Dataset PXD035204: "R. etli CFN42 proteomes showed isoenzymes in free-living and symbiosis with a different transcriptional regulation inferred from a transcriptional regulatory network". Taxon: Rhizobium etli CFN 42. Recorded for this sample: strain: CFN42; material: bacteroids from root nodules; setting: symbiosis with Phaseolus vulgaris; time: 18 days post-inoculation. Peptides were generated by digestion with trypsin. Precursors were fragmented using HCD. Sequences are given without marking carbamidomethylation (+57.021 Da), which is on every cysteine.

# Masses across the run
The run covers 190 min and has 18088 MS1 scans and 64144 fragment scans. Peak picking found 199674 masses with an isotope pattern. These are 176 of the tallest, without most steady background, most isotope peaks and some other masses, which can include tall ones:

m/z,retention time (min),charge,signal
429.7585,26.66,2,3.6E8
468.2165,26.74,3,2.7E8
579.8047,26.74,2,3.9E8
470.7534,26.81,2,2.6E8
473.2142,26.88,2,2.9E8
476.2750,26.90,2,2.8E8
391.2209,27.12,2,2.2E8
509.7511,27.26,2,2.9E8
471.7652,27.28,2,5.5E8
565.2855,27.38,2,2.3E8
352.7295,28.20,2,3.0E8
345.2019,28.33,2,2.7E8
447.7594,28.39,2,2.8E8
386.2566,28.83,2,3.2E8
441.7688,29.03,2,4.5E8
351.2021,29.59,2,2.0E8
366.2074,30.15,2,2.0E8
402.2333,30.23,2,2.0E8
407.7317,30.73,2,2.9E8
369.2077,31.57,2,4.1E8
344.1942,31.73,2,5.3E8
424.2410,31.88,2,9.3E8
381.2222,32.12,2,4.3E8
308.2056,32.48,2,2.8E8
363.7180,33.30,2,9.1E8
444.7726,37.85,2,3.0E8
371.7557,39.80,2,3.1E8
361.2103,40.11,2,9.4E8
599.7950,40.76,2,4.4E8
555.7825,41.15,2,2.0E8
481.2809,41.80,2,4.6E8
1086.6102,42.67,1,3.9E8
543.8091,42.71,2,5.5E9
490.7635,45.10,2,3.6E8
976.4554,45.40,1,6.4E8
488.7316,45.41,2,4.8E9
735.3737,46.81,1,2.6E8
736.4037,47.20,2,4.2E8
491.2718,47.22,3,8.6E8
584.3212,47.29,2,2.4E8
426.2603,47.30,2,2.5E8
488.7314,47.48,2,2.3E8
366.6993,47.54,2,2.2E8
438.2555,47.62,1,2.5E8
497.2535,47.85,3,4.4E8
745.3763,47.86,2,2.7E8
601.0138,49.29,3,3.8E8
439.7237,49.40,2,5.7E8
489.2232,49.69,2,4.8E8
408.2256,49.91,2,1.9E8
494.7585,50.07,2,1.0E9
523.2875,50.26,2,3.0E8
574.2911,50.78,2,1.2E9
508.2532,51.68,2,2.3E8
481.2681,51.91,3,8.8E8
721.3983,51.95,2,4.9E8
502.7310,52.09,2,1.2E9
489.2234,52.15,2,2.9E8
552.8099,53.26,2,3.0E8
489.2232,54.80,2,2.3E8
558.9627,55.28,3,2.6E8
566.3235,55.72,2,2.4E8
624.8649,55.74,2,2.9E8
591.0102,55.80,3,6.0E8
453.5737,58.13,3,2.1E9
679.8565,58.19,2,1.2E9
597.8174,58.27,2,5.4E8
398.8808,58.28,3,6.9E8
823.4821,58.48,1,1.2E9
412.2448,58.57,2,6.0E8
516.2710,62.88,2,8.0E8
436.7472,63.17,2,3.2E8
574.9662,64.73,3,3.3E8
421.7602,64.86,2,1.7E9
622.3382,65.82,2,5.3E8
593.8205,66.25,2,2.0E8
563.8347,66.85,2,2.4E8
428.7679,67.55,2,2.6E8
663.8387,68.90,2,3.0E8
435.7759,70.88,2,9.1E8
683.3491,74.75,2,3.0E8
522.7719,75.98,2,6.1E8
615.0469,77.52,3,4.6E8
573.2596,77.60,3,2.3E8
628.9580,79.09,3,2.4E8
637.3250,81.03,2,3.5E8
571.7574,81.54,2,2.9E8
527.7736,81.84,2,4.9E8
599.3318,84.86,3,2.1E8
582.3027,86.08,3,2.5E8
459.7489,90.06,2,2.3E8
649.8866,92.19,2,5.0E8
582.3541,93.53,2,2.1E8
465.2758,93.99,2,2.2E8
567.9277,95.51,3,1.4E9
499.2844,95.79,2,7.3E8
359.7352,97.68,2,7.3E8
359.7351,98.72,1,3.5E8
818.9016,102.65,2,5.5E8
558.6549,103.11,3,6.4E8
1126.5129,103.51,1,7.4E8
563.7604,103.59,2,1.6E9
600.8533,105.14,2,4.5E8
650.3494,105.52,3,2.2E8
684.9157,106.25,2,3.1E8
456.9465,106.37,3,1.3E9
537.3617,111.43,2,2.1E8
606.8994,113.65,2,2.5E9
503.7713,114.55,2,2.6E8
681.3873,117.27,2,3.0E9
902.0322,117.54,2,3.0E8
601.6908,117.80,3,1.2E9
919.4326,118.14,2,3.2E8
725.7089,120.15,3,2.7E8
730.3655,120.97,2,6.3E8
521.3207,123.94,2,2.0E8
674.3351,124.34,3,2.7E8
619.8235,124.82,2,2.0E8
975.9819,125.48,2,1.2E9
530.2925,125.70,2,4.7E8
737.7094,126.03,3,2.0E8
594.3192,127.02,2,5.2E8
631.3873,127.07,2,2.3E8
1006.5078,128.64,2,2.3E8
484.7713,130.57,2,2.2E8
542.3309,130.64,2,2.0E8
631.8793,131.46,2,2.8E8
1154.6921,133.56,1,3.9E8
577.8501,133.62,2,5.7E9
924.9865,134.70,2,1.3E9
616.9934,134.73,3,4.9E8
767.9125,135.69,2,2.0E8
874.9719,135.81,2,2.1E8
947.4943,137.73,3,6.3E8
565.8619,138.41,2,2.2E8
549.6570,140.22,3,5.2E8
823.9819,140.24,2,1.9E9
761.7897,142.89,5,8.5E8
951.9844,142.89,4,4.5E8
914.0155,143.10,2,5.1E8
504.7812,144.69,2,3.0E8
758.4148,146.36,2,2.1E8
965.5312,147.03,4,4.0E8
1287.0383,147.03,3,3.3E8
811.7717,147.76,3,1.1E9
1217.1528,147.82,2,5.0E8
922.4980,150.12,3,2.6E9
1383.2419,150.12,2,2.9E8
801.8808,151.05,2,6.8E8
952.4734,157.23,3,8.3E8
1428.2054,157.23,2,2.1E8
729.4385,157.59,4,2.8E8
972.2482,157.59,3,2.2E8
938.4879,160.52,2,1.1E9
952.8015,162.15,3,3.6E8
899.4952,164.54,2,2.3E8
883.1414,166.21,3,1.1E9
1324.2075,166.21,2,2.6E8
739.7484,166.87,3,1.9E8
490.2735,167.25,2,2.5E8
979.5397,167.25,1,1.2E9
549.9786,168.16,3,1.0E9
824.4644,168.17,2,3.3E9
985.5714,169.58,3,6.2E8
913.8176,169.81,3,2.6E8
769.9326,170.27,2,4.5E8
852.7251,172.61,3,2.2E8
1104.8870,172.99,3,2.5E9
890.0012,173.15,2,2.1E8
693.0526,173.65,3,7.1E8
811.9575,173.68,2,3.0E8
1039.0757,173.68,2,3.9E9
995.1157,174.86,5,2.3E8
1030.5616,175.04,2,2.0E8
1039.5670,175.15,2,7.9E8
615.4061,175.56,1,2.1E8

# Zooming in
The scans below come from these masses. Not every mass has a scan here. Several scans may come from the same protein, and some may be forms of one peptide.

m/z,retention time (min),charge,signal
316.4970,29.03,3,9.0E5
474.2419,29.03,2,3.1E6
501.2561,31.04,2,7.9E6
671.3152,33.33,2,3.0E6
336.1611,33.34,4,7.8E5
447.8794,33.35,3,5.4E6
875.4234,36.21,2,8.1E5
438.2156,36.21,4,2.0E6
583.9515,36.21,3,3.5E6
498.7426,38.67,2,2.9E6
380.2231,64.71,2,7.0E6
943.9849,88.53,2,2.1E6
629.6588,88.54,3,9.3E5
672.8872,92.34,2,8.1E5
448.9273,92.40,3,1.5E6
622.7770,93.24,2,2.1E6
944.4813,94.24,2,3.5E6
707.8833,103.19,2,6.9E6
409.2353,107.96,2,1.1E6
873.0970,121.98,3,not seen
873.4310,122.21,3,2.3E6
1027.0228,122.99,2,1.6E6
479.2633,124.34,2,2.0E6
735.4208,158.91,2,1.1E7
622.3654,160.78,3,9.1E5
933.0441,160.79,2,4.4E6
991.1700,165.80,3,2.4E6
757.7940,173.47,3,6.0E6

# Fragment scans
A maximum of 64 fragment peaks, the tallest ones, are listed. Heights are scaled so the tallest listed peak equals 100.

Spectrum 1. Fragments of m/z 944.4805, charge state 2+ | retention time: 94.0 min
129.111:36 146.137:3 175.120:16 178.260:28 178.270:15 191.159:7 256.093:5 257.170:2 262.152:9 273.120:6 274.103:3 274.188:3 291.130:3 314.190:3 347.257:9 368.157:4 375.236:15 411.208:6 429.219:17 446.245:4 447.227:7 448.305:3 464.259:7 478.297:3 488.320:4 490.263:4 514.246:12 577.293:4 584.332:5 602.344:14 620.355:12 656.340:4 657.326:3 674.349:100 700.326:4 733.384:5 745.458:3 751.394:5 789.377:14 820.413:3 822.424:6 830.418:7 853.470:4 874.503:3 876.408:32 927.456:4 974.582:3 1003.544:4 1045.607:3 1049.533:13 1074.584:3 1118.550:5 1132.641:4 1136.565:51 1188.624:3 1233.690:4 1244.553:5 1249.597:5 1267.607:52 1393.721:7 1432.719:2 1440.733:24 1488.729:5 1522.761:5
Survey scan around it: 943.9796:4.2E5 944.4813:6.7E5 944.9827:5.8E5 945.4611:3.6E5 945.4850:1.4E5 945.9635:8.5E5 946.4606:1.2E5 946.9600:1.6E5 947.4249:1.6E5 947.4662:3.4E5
Explained peaks:
* 175.120 = y1
* 1488.729 = y15
* 700.326 = b8
* 1003.544 = y9
* 488.320 = y4
* 745.458 = y7
* 274.188 = y2
* 874.503 = y8
* 1074.584 = y10
* 1188.624 = y11
Top hit: IASQGGGENAEQ[Deamidated]SAVTLVR, probability 90%
Protein: Multifunctional fusion protein (secD2, Q2K961)

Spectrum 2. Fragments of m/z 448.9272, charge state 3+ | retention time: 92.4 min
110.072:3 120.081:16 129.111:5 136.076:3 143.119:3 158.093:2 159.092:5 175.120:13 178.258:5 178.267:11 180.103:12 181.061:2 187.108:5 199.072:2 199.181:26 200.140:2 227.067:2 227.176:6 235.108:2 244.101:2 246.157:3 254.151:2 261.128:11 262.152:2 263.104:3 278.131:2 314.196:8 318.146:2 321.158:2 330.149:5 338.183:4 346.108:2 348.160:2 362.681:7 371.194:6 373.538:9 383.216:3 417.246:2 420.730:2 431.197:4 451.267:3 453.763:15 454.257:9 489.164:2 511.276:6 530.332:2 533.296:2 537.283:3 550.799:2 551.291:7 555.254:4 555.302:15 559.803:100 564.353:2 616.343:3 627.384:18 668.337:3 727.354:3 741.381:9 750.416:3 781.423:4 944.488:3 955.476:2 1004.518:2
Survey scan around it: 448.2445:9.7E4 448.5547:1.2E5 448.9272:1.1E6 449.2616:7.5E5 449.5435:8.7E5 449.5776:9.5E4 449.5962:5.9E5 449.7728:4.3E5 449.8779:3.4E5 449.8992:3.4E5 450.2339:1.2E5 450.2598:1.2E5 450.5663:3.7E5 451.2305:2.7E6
Explained peaks:
* 559.803 = y9^2+
* 199.181 = a2
* 453.763 = y7^2+
* 175.120 = y1
* 373.538 = y9^3+
* 551.291 = y9-NH3^2+
* 227.176 = b2
* 511.276 = y8^2+
* 781.423 = b7
* 338.183 = y2
* 555.254 = internal PDRGE
* 451.267 = y3
* 136.076 = imm Y
* 616.343 = y10^2+
* 750.416 = y6
* 668.337 = internal PDRGEL
* 564.353 = y4
* 1004.518 = y8-NH3
* 321.158 = y2-NH3
* 550.799 = y9-H2O^2+
* 158.093 = y1-NH3
Top hit: LLPDRGELLYR, probability 99%
Protein: Hypothetical conserved protein (RHE_CH01595, Q2K9T9)
Probably mixed in: EDFDVWTAHAR/3 at m/z 449.54, with y2 246.157, y3 383.216, y5 555.302, y6 741.381, y8 955.476

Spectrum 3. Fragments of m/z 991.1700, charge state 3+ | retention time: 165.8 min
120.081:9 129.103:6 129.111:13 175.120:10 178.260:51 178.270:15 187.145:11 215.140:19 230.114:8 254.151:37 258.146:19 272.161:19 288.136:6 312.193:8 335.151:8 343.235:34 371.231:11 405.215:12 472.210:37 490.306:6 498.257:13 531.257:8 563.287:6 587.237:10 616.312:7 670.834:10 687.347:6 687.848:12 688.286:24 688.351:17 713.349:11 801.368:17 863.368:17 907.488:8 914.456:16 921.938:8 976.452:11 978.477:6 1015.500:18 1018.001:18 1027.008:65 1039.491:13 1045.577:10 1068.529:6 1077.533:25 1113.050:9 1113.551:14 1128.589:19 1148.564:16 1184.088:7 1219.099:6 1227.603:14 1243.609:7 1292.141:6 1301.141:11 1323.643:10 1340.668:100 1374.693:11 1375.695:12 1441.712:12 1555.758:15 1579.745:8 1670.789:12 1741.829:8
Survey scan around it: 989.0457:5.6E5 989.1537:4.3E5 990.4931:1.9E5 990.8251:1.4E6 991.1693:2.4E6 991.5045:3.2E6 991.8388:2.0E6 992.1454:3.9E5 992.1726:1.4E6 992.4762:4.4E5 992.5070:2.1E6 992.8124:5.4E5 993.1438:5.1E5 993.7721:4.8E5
Explained peaks:
* 1340.668 = y11
* 1027.008 = y18^2+
* 254.151 = b3-H2O
* 472.210 = y3
* 343.235 = a4
* 1077.533 = y19^2+
* 688.286 = y5
* 1128.589 = y9
* 258.146 = internal TGV
* 272.161 = b3
* 215.140 = b2
* 1015.500 = y8
* 1018.001 = y18-H2O^2+
* 801.368 = y6
* 914.456 = y7
* 1148.564 = y21^2+
* 1555.758 = y13
* 1113.551 = y20^2+ iso1
* 1227.603 = y23^2+
* 498.257 = internal PLTAD
* 1670.789 = y14
* 405.215 = internal TGVF
* 1441.712 = y12
* 371.231 = b4
* 1301.141 = y24^2+
* 187.145 = a2
* 587.237 = y4
* 175.120 = y1
* 670.834 = y11^2+
* 1323.643 = y11-NH3
* 120.081 = imm F
* 1113.050 = y20^2+
* 1741.829 = y15
* 335.151 = y2
* 921.938 = y16^2+
* 312.193 = internal TPL
* 230.114 = internal SAA
* 1243.609 = y10
* 1184.088 = y22^2+
* 1219.099 = y23-NH3^2+
* 1068.529 = y19-H2O^2+
* 978.477 = y17^2+
* 1292.141 = y24-H2O^2+
Top hit: ITGVFSAAATPLTADNTPDLTLLTDHCR, probability 99%
Protein: Dihydrodipicolinate synthase protein (dapAb, Q2K1W0)

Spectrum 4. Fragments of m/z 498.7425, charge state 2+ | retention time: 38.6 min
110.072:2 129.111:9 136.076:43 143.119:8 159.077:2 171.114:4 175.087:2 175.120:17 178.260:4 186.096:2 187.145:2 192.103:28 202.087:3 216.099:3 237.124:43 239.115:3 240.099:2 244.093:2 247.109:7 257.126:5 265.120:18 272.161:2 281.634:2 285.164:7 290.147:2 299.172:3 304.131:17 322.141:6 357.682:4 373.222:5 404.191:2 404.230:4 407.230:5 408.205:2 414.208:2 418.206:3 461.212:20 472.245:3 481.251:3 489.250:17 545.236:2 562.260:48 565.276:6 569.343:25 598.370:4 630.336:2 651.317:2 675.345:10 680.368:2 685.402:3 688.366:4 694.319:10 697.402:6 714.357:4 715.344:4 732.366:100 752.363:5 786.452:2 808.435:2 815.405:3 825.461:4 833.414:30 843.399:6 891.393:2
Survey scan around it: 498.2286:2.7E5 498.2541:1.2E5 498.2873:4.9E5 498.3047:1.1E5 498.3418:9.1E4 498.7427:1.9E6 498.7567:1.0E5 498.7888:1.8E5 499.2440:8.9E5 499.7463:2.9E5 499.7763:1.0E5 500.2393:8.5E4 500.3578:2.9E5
Explained peaks:
* 732.366 = y7
* 562.260 = y5
* 136.076 = imm Y
* 237.124 = a2
* 833.414 = y8
* 461.212 = y4
* 265.120 = b2
* 304.131 = b3-H2O
* 175.120 = y1
* 675.345 = y6
* 247.109 = b2-H2O
* 322.141 = b3
* 714.357 = y7-H2O
* 715.344 = y7-NH3
* 357.682 = y7-H2O^2+
* 815.405 = y8-H2O
* 272.161 = internal TGL
* 290.147 = y2
* 545.236 = y5-NH3
* 281.634 = y5^2+
* 404.191 = y3
* 159.077 = internal TG
* 408.205 = y8-H2O^2+
Top hit: YTGLTGNDR, probability 99%
Protein: Multifunctional fusion protein (secD2, Q2K961)
Probably mixed in: AVQQPVPTR/2 at m/z 498.29, with b2 171.114, b3 299.172, y3 373.222, y5 569.343, y6 697.402, y7 825.461

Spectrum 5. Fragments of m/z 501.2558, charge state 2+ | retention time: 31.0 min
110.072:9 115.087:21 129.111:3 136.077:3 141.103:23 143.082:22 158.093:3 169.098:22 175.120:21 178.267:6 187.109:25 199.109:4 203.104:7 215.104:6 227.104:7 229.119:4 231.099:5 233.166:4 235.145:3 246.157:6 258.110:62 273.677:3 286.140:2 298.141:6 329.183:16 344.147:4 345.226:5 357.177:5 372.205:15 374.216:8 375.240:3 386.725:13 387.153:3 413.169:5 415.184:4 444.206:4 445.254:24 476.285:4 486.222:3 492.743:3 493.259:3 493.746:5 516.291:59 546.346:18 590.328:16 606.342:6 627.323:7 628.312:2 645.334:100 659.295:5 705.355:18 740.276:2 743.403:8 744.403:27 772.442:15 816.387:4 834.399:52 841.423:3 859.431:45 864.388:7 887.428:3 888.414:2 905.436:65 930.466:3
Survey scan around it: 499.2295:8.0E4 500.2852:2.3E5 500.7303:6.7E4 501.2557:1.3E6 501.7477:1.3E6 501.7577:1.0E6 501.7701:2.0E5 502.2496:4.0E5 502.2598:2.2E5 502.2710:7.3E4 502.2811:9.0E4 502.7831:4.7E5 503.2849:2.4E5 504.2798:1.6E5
Explained peaks:
* 645.334 = y6
* 258.110 = b3
* 516.291 = y5
* 859.431 = y8
* 744.403 = y7
* 187.109 = internal DV-CO
* 445.254 = y4
* 143.082 = b2
* 175.120 = y1
* 115.087 = a2
* 329.183 = a4
* 374.216 = y3
* 627.323 = y6-H2O
* 215.104 = internal DV
* 246.157 = y2
* 357.177 = b4
* 415.184 = internal ADVE
* 229.119 = internal VE
* 344.147 = internal DVE
* 492.743 = precursor-NH3^2+
* 158.093 = y1-NH3
* 486.222 = b5
* 930.466 = y9
* 841.423 = y8-H2O
* 286.140 = internal ADV
* 628.312 = y6-NH3
Top hit: AADVEAAQAR, probability 99%
Protein: Dihydrodipicolinate synthase protein (dapAb, Q2K1W0)

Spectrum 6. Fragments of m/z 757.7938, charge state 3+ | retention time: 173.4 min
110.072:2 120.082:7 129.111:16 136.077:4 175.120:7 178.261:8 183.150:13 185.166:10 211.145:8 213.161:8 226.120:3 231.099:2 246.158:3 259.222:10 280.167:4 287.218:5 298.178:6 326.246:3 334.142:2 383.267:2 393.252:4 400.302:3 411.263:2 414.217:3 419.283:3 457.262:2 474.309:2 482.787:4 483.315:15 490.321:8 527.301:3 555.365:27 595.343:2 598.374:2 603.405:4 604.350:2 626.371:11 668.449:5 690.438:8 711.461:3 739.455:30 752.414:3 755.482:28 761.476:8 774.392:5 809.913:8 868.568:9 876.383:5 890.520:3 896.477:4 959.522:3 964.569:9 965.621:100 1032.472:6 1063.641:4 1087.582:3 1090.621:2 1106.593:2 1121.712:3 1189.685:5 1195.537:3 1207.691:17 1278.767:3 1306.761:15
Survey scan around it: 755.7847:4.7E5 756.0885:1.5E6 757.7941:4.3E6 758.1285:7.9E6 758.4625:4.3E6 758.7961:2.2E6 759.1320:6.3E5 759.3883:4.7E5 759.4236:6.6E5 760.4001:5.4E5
Explained peaks:
* 965.621 = y9
* 739.455 = b6
* 755.482 = y7
* 555.365 = y5
* 1207.691 = b11
* 483.315 = y9^2+
* 1306.761 = b12
* 183.150 = internal IP-CO
* 626.371 = b5
* 185.166 = a2
* 868.568 = y8
* 964.569 = b8
* 211.145 = internal IP
* 213.161 = b2
* 175.120 = y1
* 298.178 = internal PLS
* 668.449 = y6
* 1189.685 = b11-H2O
* 280.167 = internal PLS-H2O
* 1063.641 = b9
* 136.077 = imm Y
* 482.787 = b8^2+
* 527.301 = internal ILYH
* 226.120 = internal PQ
* 1278.767 = a12
* 414.217 = internal LYH
* 1121.712 = y11
* 711.461 = a6
* 326.246 = b3
* 474.309 = y9-H2O^2+
* 598.374 = a5
* 411.263 = internal PLSL
* 110.072 = imm H
* 595.343 = b11-H2O^2+
* 604.350 = b11^2+
Top hit: VILYHIPQVSGVPLSLPLIGR, probability 60%; alternatively VILYHIPQVSGVPLSIPLIGR, probability 35%
These differ only by I and L, which have the same mass.
Protein: Dihydrodipicolinate synthase protein (dapAb, Q2K1W0)

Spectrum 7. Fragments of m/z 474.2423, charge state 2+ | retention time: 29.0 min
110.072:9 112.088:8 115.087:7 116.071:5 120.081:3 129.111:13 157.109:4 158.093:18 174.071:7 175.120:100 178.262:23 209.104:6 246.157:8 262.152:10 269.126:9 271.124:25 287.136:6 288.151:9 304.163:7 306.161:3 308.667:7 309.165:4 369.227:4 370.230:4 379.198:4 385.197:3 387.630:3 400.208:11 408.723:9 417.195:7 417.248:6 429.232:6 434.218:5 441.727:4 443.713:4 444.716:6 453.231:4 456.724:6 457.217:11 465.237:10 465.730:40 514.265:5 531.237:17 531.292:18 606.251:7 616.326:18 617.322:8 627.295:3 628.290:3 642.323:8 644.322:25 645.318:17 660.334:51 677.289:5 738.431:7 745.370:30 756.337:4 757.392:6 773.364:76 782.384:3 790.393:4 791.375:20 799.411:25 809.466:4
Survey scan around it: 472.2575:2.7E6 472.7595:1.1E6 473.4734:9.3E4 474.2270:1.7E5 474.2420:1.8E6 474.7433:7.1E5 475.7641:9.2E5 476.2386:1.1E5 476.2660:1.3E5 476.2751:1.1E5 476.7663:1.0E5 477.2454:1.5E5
Explained peaks:
* 175.120 = y1
* 773.364 = b6
* 660.334 = y5
* 465.730 = precursor-NH3^2+
* 745.370 = a6
* 271.124 = b2-NH3
* 799.411 = y6-NH3
* 644.322 = b5
* 616.326 = a5
* 531.292 = y4
* 158.093 = y1-NH3
* 531.237 = b4
* 400.208 = y6-NH3^2+
* 465.237 = precursor-H2O^2+
* 288.151 = b2
* 408.723 = y6^2+
* 642.323 = y5-H2O
* 112.088 = imm R-NH3
* 304.163 = y2
* 417.195 = b3
* 417.248 = y3
* 287.136 = y2-NH3
* 514.265 = y4-NH3
* 157.109 = y1-H2O
* 756.337 = b6-NH3
* 627.295 = b5-NH3
Top hit: MRENLER, probability 99%
Protein: Multifunctional fusion protein (secD2, Q2K961)
Probably mixed in: NNRPYPANDDSR/3 at m/z 473.55, with y2 262.152, b3 385.197, y5 606.251, b5 645.318, y6 677.289

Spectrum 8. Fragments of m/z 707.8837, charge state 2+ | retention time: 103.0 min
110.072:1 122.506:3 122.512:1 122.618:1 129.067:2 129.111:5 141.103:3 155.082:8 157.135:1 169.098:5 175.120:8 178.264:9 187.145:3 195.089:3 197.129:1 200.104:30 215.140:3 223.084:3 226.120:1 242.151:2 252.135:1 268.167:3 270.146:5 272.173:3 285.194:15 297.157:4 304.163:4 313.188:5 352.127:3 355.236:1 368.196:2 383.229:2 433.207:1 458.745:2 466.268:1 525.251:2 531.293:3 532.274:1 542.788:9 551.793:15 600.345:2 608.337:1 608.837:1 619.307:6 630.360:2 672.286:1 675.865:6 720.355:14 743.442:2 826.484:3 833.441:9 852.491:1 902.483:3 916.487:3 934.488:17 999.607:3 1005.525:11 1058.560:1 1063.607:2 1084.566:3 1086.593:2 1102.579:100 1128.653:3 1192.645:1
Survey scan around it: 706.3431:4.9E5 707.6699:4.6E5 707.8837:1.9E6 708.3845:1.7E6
Explained peaks:
* 1102.579 = y10
* 200.104 = b3
* 934.488 = y8
* 551.793 = y10^2+
* 285.194 = a4
* 720.355 = y6
* 1005.525 = y9
* 542.788 = y10-H2O^2+
* 833.441 = y7
* 175.120 = y1
* 619.307 = y5
* 169.098 = internal PA
* 313.188 = b4
* 270.146 = internal PAT
* 304.163 = y2
* 215.140 = internal TL
* 141.103 = internal PA-CO
* 916.487 = y8-H2O
* 1084.566 = y10-H2O
* 187.145 = internal TL-CO
* 129.067 = b2
* 242.151 = internal GAL
* 458.745 = y8-H2O^2+
* 383.229 = internal LPAT
* 433.207 = y3
* 532.274 = y4
* 608.837 = y11^2+ iso1
* 197.129 = internal TL-H2O
* 252.135 = internal PAT-H2O
* 608.337 = y11^2+
Top hit: AGALPATLTSVEER, probability 99%
Protein: Multifunctional fusion protein (secD2, Q2K961)

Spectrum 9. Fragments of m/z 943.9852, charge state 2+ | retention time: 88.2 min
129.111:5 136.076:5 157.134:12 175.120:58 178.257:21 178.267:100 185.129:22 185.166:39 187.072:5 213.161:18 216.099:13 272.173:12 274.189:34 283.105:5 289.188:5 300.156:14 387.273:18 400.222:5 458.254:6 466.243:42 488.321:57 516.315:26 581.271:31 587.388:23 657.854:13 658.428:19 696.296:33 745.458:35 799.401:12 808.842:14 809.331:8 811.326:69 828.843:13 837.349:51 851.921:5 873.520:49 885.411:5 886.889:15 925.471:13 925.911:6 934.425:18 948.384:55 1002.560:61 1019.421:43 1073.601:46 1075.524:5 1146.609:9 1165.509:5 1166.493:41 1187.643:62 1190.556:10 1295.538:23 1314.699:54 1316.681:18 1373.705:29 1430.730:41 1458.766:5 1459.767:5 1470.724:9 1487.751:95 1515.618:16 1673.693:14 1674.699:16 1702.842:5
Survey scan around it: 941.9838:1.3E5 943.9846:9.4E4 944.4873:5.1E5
Compared with scan 1, this peptide measures about 0.99 Da lighter. The peaks in common include that scan's y1, y2, y4 and y7. Shifted by that mass: that scan's y8 to 873.520, y9 to 1002.560, y10 to 1073.601, y11 to 1187.643, y15 to 1487.751.
Explained peaks:
* 1487.751 = y15
* 1187.643 = y11
* 1002.560 = y9
* 175.120 = y1
* 488.321 = y4
* 873.520 = y8
* 1073.601 = y10
* 1430.730 = y14
* 185.166 = internal LV-CO
* 745.458 = y7
* 274.189 = y2
* 1373.705 = y13
* 587.388 = y5
* 185.129 = b2
* 658.428 = y6
* 1316.681 = y12
* 213.161 = internal LV
* 387.273 = y3
* 216.099 = internal SQ
* 157.134 = a2
* 799.401 = y16-H2O^2+
* 1470.724 = y15-NH3
* 885.411 = b10
* 1702.842 = y17
* 187.072 = internal GE
* 851.921 = y17^2+
* 400.222 = b4
Top hit: IASQGGGENAEQSAVTLVR, probability 99%
Protein: Multifunctional fusion protein (secD2, Q2K961)

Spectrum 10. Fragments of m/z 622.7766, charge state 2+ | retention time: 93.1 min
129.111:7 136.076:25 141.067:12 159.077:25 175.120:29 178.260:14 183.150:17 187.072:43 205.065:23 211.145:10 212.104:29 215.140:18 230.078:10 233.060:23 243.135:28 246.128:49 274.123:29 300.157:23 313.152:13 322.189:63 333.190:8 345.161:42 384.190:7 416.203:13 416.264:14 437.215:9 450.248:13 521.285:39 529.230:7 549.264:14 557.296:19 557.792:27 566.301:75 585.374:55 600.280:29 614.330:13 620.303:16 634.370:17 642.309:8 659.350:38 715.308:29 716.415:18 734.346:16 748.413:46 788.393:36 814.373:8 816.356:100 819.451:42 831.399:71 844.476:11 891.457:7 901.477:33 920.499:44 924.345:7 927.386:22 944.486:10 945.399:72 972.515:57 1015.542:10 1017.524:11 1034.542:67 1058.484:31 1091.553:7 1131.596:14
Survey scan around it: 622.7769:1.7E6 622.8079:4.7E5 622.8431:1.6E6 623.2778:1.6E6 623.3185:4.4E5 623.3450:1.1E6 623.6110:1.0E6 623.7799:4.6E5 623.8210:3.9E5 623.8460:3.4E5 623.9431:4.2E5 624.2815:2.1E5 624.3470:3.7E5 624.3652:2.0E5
Explained peaks:
* 816.356 = y6
* 945.399 = y7
* 322.189 = y2
* 187.072 = b2
* 1058.484 = y8
* 600.280 = y4
* 715.308 = y5
* 175.120 = y1
* 136.076 = imm Y
* 159.077 = a2
* 300.157 = b3
* 927.386 = y7-H2O
* 437.215 = y3
Top hit: GELETDYDFR, probability 99%
Protein: Multifunctional fusion protein (secD2, Q2K961)

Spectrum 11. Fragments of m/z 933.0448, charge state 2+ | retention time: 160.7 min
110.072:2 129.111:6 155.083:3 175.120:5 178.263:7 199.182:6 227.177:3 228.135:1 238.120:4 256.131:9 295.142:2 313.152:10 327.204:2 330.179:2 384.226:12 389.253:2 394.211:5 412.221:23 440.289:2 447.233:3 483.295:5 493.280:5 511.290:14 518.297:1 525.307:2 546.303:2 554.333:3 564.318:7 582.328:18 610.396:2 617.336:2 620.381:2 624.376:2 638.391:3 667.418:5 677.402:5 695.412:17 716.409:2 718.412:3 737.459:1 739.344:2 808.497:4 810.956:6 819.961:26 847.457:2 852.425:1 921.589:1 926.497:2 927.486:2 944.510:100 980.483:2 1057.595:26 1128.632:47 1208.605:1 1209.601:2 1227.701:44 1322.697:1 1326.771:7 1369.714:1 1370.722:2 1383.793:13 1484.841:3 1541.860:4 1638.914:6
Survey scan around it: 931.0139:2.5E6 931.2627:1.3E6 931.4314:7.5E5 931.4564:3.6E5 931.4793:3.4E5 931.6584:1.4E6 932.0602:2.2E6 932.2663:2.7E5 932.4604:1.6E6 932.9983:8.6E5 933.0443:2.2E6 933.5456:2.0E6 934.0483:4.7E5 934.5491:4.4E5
Explained peaks:
* 944.510 = y8
* 1128.632 = y10
* 1227.701 = y11
* 819.961 = y16^2+
* 1057.595 = y9
* 412.221 = internal PGTGV
* 511.290 = internal PGTGVV
* 1383.793 = y13
* 313.152 = internal PGTG
* 256.131 = internal PGT
* 1326.771 = y12
* 810.956 = y16-H2O^2+
* 199.182 = a2
* 1638.914 = y16
* 175.120 = y1
* 808.497 = b9
* 238.120 = internal PGT-H2O
* 1541.860 = y15
* 155.083 = internal PG
* 718.412 = y6
* 227.177 = b2
* 638.391 = b7
* 1484.841 = y14
* 389.253 = y3
* 927.486 = y8-NH3
* 610.396 = a7
* 327.204 = internal GVVA
* 847.457 = y7
* 620.381 = b7-H2O
* 926.497 = y8-H2O
* 921.589 = b10
* 737.459 = b8
* 518.297 = y4
Top hit: LLPGTGVVAIPETVELTR, probability 99%
Protein: Dihydrodipicolinate synthase protein (dapAb, Q2K1W0)

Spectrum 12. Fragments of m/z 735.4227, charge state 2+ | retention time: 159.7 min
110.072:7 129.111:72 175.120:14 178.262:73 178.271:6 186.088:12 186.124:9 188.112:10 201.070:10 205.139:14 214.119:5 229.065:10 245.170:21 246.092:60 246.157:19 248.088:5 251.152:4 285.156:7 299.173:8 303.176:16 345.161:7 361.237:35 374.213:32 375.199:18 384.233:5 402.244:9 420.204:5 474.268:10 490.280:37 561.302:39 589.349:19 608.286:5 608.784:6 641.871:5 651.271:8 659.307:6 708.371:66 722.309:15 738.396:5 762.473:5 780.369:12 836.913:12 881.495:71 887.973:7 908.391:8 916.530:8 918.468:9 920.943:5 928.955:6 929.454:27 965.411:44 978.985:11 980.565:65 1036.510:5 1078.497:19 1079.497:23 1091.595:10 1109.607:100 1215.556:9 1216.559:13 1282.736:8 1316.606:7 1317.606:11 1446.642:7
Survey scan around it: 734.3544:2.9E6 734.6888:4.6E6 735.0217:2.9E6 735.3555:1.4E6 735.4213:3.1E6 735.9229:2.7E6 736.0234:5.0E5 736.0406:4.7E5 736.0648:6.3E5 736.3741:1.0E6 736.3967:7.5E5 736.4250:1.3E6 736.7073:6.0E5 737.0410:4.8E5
Explained peaks: none made
Top hit: no confident match
Part of the spectrum fits: MNVGQILETHLGWACAGMGR/3 at m/z 734.36, with y1 175.120, b2 246.092, b3 345.161, y4 420.204, y6 651.271, y7 722.309, y8 908.391, y9 965.411, y10 1078.497, y11 1215.556, y12 1316.606

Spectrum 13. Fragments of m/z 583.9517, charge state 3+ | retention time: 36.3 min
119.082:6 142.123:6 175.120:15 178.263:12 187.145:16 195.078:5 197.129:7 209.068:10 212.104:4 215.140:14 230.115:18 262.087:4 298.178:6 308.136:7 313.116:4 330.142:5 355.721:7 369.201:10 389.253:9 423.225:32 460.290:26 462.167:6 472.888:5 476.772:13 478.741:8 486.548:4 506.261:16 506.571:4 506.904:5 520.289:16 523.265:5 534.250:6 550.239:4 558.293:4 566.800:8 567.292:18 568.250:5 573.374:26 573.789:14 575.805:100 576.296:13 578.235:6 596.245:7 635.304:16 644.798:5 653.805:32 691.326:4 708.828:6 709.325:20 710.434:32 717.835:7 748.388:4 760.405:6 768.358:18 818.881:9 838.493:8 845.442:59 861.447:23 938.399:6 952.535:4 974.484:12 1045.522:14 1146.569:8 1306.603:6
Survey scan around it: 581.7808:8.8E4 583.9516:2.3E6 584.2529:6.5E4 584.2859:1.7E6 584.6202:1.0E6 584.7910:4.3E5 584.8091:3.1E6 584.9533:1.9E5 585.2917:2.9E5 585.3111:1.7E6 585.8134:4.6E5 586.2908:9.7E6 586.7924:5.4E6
Explained peaks:
* 845.442 = y7
* 423.225 = y7^2+
* 653.805 = y11^2+
* 709.325 = y12-NH3^2+
* 230.115 = internal TQ
* 768.358 = y13^2+
* 506.261 = y4
* 635.304 = y5
* 187.145 = a2
* 175.120 = y1
* 573.789 = y10^2+
* 215.140 = b2
* 1045.522 = y9
* 974.484 = y8
* 369.201 = y3
* 818.881 = y14^2+
* 1146.569 = y10
* 478.741 = y8-H2O^2+
* 197.129 = b2-H2O
* 717.835 = y12^2+
* 708.828 = y12-H2O^2+
* 298.178 = b3-H2O
* 462.167 = internal CTAE
* 1306.603 = y11
* 523.265 = y9^2+
* 644.798 = y11-H2O^2+
* 691.326 = b12^2+
* 748.388 = y6
* 262.087 = internal CT
* 212.104 = internal TQ-H2O
Top hit: LTTQCTAEPIEHGHR, probability 99%
Protein: Hypothetical conserved protein (RHE_CH03088, Q2K5N2)
Probably mixed in: ESNQHLATLR/2 at m/z 584.81, with y3 389.253, y4 460.290, y5 573.374, b5 596.245, y6 710.434, y7 838.493, y8 952.535

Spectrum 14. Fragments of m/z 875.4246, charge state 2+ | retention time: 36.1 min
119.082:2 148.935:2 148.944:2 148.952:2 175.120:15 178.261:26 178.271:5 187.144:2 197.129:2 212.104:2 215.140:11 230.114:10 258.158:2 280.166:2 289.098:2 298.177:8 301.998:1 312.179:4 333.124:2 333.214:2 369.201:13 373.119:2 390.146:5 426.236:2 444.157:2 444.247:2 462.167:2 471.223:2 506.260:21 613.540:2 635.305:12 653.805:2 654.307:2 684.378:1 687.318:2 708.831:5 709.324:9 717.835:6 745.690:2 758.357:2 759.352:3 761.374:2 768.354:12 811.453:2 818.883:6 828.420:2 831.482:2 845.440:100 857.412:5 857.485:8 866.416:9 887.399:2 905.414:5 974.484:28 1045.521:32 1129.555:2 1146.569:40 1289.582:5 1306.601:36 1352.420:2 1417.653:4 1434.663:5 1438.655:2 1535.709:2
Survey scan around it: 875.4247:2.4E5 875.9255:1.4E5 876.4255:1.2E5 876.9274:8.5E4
Same neutral mass as scan 13, in a different charge state and at about the same time. Recurring here: scan 13's y8, y9, y10, y11, y11^2+, y12^2+, y13^2+ and y14^2+.
Explained peaks:
* 845.440 = y7
* 1146.569 = y10
* 1306.601 = y11
* 1045.521 = y9
* 974.484 = y8
* 506.260 = y4
* 175.120 = y1
* 369.201 = y3
* 635.305 = y5
* 768.354 = y13^2+
* 215.140 = b2
* 230.114 = internal TQ
* 866.416 = precursor-H2O^2+
* 709.324 = y12-NH3^2+
* 298.177 = b3-H2O
* 818.883 = y14^2+
* 717.835 = y12^2+
* 708.831 = y12-H2O^2+
* 1289.582 = y11-NH3
* 1434.663 = y12
* 390.146 = internal TQC
* 905.414 = b8
* 312.179 = y2
* 759.352 = y13-H2O^2+
* 654.307 = y11^2+ iso1
* 758.357 = b7-H2O
* 197.129 = b2-H2O
* 426.236 = b4-H2O
* 187.144 = a2
* 462.167 = internal CTAE
* 828.420 = y7-NH3
* 1535.709 = y13
* 444.247 = b4
* 887.399 = b8-H2O
* 653.805 = y11^2+
* 289.098 = internal QC
* 333.124 = internal CTA
* 687.318 = b6-H2O
* 212.104 = internal TQ-H2O
Top hit: LTTQCTAEPIEHGHR, probability 99%
Protein: Hypothetical conserved protein (RHE_CH03088, Q2K5N2)

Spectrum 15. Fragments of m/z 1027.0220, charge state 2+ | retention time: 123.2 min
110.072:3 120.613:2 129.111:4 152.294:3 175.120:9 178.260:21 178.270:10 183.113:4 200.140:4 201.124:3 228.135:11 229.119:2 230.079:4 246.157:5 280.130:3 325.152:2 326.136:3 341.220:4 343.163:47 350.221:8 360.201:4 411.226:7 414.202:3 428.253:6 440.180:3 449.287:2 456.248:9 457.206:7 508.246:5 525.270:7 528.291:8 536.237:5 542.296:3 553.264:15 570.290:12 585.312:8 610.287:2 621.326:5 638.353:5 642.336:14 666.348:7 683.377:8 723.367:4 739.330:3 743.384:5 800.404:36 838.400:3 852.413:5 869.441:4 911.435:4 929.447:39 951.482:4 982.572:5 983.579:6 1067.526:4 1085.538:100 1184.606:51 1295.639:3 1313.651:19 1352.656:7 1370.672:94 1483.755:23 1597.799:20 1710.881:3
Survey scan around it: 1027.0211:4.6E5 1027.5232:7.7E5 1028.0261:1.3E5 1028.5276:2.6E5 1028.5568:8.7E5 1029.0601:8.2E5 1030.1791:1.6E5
Explained peaks:
* 1085.538 = y12
* 1370.672 = y15
* 1184.606 = y13
* 343.163 = b3
* 929.447 = y10
* 800.404 = y9
* 1483.755 = y16
* 1597.799 = y17
* 1313.651 = y14
* 553.264 = b5-NH3
* 642.336 = y7
* 570.290 = b5
* 228.135 = b2
* 456.248 = b4
* 175.120 = y1
* 683.377 = b6
* 585.312 = y6
* 528.291 = y5
* 1352.656 = y15-H2O
* 457.206 = internal NDLN
* 666.348 = b6-NH3
* 428.253 = a4
* 246.157 = y2
* 852.413 = b8-NH3
* 743.384 = y8
* 341.220 = internal LNL
* 360.201 = y3
* 869.441 = b8
* 230.079 = internal ND
* 723.367 = b7-NH3
* 200.140 = a2
* 911.435 = y10-H2O
* 1067.526 = y12-H2O
* 951.482 = b9-NH3
* 414.202 = internal NLGE
* 1295.639 = y14-H2O
* 542.296 = a5
* 326.136 = b3-NH3
* 1710.881 = y18
* 201.124 = internal DL-CO
* 325.152 = b3-H2O
* 229.119 = internal DL
Top hit: LNDLNLGEVGVEGTGGPANAR, probability 99%
Protein: Multifunctional fusion protein (secD2, Q2K961)

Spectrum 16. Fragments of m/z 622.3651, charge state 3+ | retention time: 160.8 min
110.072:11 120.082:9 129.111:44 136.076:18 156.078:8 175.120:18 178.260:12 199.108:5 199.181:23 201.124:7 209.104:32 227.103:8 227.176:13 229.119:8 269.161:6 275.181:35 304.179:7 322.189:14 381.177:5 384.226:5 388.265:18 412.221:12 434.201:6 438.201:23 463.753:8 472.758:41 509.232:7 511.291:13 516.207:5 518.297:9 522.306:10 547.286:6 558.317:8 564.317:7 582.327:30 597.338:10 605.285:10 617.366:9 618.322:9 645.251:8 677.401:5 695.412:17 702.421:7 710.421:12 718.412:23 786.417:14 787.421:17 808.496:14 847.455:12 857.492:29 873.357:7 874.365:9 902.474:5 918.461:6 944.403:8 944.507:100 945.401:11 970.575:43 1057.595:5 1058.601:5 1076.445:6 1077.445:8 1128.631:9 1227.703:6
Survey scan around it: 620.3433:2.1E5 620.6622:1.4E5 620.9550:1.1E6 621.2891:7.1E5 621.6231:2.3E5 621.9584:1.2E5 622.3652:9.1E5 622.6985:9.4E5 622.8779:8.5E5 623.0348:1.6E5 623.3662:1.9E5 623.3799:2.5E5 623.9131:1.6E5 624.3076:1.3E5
The same neutral mass as scan 11, at another charge and at about the same time. Shared peaks include that scan's y1, y4, y6, y7, y8, y9, y10 and y11.
Explained peaks:
* 944.507 = y8
* 472.758 = y8^2+
* 718.412 = y6
* 199.181 = a2
* 175.120 = y1
* 808.496 = b9
* 227.176 = b2
* 511.291 = internal PGTGVV
* 847.455 = y7
* 412.221 = internal PGTGV
* 617.366 = y5
* 1128.631 = y10
* 518.297 = y4
* 463.753 = y8-H2O^2+
* 1227.703 = y11
* 1058.601 = y9 iso1
* 1057.595 = y9
Top hit: LLPGTGVVAIPETVELTR, probability 99%
Protein: Dihydrodipicolinate synthase protein (dapAb, Q2K1W0)

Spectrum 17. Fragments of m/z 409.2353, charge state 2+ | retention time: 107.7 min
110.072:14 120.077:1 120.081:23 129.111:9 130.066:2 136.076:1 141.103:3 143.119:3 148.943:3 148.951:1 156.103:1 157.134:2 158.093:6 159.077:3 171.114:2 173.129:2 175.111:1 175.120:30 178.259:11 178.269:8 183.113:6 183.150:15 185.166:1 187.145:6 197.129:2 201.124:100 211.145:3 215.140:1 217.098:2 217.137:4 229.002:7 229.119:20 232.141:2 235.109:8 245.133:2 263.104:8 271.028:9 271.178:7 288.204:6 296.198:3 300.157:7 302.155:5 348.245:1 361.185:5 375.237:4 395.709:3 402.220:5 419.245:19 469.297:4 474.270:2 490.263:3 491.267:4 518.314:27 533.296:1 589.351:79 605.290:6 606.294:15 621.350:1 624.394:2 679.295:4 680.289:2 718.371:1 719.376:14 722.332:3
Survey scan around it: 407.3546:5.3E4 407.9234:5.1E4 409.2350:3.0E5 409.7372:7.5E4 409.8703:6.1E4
Explained peaks:
* 201.124 = a2
* 589.351 = y5
* 175.120 = y1
* 518.314 = y4
* 229.119 = b2
* 419.245 = y3
* 271.178 = y2-NH3
* 300.157 = b3
* 158.093 = y1-NH3
* 288.204 = y2
* 402.220 = y3-NH3
* 302.155 = internal AVM
* 217.137 = internal ML-CO
* 143.119 = internal AV-CO
* 171.114 = internal AV
* 245.133 = internal ML
Top hit: DLAVMLR, probability 85%
Protein: Multifunctional fusion protein (secD2, Q2K961)

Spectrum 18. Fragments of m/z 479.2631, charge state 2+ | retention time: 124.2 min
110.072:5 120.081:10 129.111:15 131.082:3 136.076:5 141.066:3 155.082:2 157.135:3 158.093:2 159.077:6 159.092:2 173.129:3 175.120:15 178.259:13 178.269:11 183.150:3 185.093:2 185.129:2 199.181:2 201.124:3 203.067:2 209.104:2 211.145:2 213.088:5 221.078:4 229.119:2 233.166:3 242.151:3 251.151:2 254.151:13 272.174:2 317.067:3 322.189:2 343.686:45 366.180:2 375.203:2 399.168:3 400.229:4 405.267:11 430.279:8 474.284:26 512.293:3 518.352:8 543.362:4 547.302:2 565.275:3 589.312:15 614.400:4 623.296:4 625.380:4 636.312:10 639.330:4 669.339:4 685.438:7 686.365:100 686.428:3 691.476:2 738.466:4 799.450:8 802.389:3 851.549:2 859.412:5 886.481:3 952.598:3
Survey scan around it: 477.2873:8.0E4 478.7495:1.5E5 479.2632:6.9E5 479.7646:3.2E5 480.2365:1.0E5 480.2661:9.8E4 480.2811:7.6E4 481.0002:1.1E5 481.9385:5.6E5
Explained peaks:
* 686.365 = y5
* 343.686 = y5^2+
* 474.284 = y3
* 175.120 = y1
* 589.312 = y4
* 254.151 = b3-H2O
* 799.450 = y6
* 159.077 = b2
* 213.088 = internal PD
* 400.229 = y6^2+
* 669.339 = y5-NH3
* 399.168 = internal PDW
* 173.129 = internal SL-CO
* 886.481 = y7
* 201.124 = internal SL
* 131.082 = a2
* 183.150 = internal LP-CO
* 141.066 = b2-H2O
* 159.092 = imm W
* 185.093 = internal PD-CO
* 158.093 = y1-NH3
* 211.145 = internal LP
Top hit: ASLPDWLR, probability 99%
Protein: Multifunctional fusion protein (secD2, Q2K961)
Probably mixed in: HIAENALAALGVVR/3 at m/z 478.61, with b2 251.151, b3 322.189, y4 430.279, y5 543.362, b5 565.275, y6 614.400, b6 636.312, y7 685.438

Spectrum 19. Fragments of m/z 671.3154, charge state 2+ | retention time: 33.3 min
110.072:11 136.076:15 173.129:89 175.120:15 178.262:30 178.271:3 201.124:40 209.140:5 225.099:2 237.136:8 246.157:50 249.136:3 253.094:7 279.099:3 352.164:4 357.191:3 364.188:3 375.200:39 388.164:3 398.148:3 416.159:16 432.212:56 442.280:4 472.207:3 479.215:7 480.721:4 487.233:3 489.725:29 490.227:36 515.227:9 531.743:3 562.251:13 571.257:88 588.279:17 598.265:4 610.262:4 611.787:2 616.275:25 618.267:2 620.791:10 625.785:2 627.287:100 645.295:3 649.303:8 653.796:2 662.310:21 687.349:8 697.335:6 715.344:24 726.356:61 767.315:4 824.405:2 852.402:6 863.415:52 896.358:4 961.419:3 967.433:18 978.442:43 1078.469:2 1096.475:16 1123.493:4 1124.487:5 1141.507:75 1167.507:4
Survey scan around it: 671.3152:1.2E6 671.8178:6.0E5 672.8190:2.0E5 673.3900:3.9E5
Explained peaks:
* 627.287 = y5
* 173.129 = a2
* 571.257 = y9^2+
* 1141.507 = y9
* 726.356 = y6
* 432.212 = y7^2+
* 863.415 = y7
* 246.157 = y2
* 978.442 = y8
* 201.124 = b2
* 375.200 = y3
* 490.227 = y4
* 489.725 = y8^2+
* 616.275 = b5
* 715.344 = b6
* 662.310 = precursor-H2O^2+
* 967.433 = b8
* 588.279 = a5
* 416.159 = internal YDH
* 1096.475 = b9
* 136.076 = imm Y
* 175.120 = y1
* 562.251 = y9-H2O^2+
* 110.072 = imm H
* 620.791 = y10^2+
* 515.227 = internal VYDH
* 687.349 = a6
* 237.136 = internal HV
* 253.094 = internal DH
* 479.215 = b4
* 697.335 = b6-H2O
* 852.402 = b7
* 209.140 = internal HV-CO
* 1124.487 = y9-NH3
* 598.265 = b5-H2O
* 352.164 = internal DHV
* 480.721 = y8-H2O^2+
* 1123.493 = y9-H2O
* 610.262 = y5-NH3
* 1167.507 = b10
* 364.188 = b3
* 357.191 = y3-H2O
* 279.099 = internal YD
* 961.419 = y8-NH3
* 824.405 = a7
* 225.099 = internal DH-CO
* 1078.469 = b9-H2O
* 611.787 = y10-H2O^2+
Top hit: TVYDHVHDEAR, probability 99%
Protein: Dihydrodipicolinate synthase protein (dapAb, Q2K1W0)

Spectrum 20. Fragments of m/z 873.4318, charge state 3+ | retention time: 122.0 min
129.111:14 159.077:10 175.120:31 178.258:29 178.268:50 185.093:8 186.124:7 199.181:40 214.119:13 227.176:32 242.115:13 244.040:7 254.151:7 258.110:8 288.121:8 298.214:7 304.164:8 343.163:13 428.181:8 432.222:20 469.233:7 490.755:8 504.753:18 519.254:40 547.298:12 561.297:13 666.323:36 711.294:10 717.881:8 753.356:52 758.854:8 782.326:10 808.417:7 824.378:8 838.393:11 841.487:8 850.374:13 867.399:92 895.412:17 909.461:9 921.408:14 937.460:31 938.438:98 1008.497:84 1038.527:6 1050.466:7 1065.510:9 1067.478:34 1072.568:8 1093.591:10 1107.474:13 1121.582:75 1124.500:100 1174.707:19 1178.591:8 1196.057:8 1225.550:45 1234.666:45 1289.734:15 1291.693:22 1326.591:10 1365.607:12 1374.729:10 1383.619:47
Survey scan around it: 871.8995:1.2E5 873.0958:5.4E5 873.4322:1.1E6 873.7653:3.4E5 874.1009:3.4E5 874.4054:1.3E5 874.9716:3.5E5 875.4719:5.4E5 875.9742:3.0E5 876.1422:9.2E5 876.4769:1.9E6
Explained peaks:
* 1124.500 = y11
* 938.438 = y9
* 867.399 = y8
* 1008.497 = b10
* 1121.582 = b11
* 753.356 = y7
* 1383.619 = y14
* 1234.666 = b12
* 1225.550 = y12
* 199.181 = a2
* 519.254 = y5
* 666.323 = y6
* 1067.478 = y10
* 227.176 = b2
* 937.460 = b9
* 175.120 = y1
* 1291.693 = b13
* 432.222 = y4
* 504.753 = b10^2+
* 921.408 = y9-NH3
* 1107.474 = y11-NH3
* 561.297 = b11^2+
* 850.374 = y8-NH3
* 1365.607 = y14-H2O
* 838.393 = b8
* 1326.591 = y13
* 1374.729 = b14-H2O
* 1093.591 = a11
* 159.077 = internal GT
* 909.461 = a9
* 304.164 = y2
* 1196.057 = y24^2+
* 288.121 = internal TGE
* 258.110 = internal AEG
* 298.214 = b3
* 469.233 = b9^2+
Top hit: LLAEGCHGVALLGTTGEANSFSGAER via the M+1 peak, probability 99%
Protein: Dihydrodipicolinate synthase protein (dapAb, Q2K1W0)

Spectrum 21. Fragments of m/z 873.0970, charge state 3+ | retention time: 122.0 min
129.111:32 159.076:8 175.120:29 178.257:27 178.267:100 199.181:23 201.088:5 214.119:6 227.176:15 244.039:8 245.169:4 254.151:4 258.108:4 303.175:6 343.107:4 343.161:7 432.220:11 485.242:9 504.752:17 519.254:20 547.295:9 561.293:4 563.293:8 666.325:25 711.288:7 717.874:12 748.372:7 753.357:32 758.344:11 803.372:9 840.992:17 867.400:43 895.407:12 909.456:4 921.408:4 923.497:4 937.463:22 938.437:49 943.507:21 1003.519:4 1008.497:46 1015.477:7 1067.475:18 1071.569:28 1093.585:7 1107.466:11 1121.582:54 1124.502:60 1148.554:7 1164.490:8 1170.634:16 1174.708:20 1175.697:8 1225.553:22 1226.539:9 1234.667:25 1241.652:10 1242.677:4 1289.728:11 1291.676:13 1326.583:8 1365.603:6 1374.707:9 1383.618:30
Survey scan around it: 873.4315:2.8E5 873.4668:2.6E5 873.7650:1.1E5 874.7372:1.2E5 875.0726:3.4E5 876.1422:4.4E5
Explained peaks:
* 1124.502 = y11
* 1121.582 = b11
* 938.437 = y9
* 1008.497 = b10
* 867.400 = y8
* 753.357 = y7
* 1383.618 = y14
* 175.120 = y1
* 1234.667 = b12
* 666.325 = y6
* 199.181 = a2
* 1225.553 = y12
* 937.463 = b9
* 519.254 = y5
* 1067.475 = y10
* 504.752 = b10^2+
* 227.176 = b2
* 1107.466 = y11-NH3
* 432.220 = y4
* 159.076 = internal GT
* 1093.585 = a11
* 1148.554 = b24-H2O^2+
* 1365.603 = y14-H2O
* 201.088 = internal AE
* 561.293 = b11^2+
* 921.408 = y9-NH3
* 258.108 = internal AEG
Top hit: LLAEGCHGVALLGTTGEANSFSGAER, probability 99%
Protein: Dihydrodipicolinate synthase protein (dapAb, Q2K1W0)

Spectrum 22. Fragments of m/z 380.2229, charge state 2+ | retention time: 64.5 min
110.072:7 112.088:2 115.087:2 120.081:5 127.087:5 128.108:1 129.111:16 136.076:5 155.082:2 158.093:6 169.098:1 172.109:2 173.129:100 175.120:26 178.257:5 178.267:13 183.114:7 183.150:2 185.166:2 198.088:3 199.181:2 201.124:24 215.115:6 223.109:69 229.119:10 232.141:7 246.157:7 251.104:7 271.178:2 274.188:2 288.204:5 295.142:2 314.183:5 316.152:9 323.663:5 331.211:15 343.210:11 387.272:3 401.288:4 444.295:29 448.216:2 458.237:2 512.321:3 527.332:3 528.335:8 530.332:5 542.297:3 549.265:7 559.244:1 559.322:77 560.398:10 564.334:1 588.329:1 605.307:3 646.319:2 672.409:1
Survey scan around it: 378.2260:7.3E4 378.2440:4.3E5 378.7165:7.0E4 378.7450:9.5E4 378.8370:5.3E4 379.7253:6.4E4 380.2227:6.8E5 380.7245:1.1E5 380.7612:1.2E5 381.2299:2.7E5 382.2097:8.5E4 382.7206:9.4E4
Explained peaks:
* 173.129 = a2
* 559.322 = y5
* 444.295 = y4
* 175.120 = y1
* 201.124 = b2
* 331.211 = y3
* 229.119 = internal LD
* 316.152 = b3
* 183.114 = b2-H2O
* 232.141 = y2
* 158.093 = y1-NH3
* 215.115 = y2-NH3
* 314.183 = y3-NH3
* 542.297 = y5-NH3
* 112.088 = imm R-NH3
* 672.409 = y6
Top hit: SLDIVGR, probability 99%
Protein: Multifunctional fusion protein (secD2, Q2K961)

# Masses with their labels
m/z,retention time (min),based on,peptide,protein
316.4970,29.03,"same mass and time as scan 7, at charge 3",MRENLER,secD2
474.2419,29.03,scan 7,MRENLER,secD2
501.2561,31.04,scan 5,AADVEAAQAR,dapAb
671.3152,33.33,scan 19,TVYDHVHDEAR,dapAb
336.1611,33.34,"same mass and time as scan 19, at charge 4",TVYDHVHDEAR,dapAb
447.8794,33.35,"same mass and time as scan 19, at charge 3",TVYDHVHDEAR,dapAb
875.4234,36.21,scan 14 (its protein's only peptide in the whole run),LTTQCTAEPIEHGHR,Hypothetical conserved protein (Q2K5N2) (rests on one peptide)
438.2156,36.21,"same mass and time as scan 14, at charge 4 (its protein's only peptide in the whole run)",LTTQCTAEPIEHGHR,Hypothetical conserved protein (Q2K5N2) (rests on one peptide)
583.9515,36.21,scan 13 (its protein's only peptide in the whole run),LTTQCTAEPIEHGHR,Hypothetical conserved protein (Q2K5N2) (rests on one peptide)
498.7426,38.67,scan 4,YTGLTGNDR,secD2
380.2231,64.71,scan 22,SLDIVGR,secD2
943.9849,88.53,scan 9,IASQGGGENAEQSAVTLVR,secD2
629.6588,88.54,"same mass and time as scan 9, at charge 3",IASQGGGENAEQSAVTLVR,secD2
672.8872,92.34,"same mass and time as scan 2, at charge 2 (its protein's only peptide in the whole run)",LLPDRGELLYR,Hypothetical conserved protein (Q2K9T9) (rests on one peptide)
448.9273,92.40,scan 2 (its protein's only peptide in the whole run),LLPDRGELLYR,Hypothetical conserved protein (Q2K9T9) (rests on one peptide)
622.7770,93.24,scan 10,GELETDYDFR,secD2
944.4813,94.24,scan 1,IASQGGGENAEQ[Deamidated]SAVTLVR,secD2
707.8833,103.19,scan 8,AGALPATLTSVEER,secD2
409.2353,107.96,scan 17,DLAVMLR,secD2
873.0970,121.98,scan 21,LLAEGCHGVALLGTTGEANSFSGAER,dapAb
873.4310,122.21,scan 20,LLAEGCHGVALLGTTGEANSFSGAER via the M+1 peak,dapAb
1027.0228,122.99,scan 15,LNDLNLGEVGVEGTGGPANAR,secD2
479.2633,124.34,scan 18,ASLPDWLR,secD2
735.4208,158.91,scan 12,unknown,-
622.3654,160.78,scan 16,LLPGTGVVAIPETVELTR,dapAb
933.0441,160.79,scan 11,LLPGTGVVAIPETVELTR,dapAb
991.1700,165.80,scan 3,ITGVFSAAATPLTADNTPDLTLLTDHCR,dapAb
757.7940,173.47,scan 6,VILYHIPQVSGVPLSLPLIGR (I or L uncertain),dapAb

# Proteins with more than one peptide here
- Scans 1, 4, 7, 8, 9, 10, 15, 17, 18 and 22: 9 peptides of Multifunctional fusion protein (secD2, Q2K961). These scans cover residues 34-41, 89-97, 160-166, 334-354, 600-620, 623-651 and 743-749 of its 846 residues.
- Scans 3, 5, 6, 11, 16, 19, 20 and 21: 6 peptides of Dihydrodipicolinate synthase protein (dapAb, Q2K1W0). These scans cover residues 5-32, 34-59, 76-93, 137-157 and 224-244 of its 300 residues.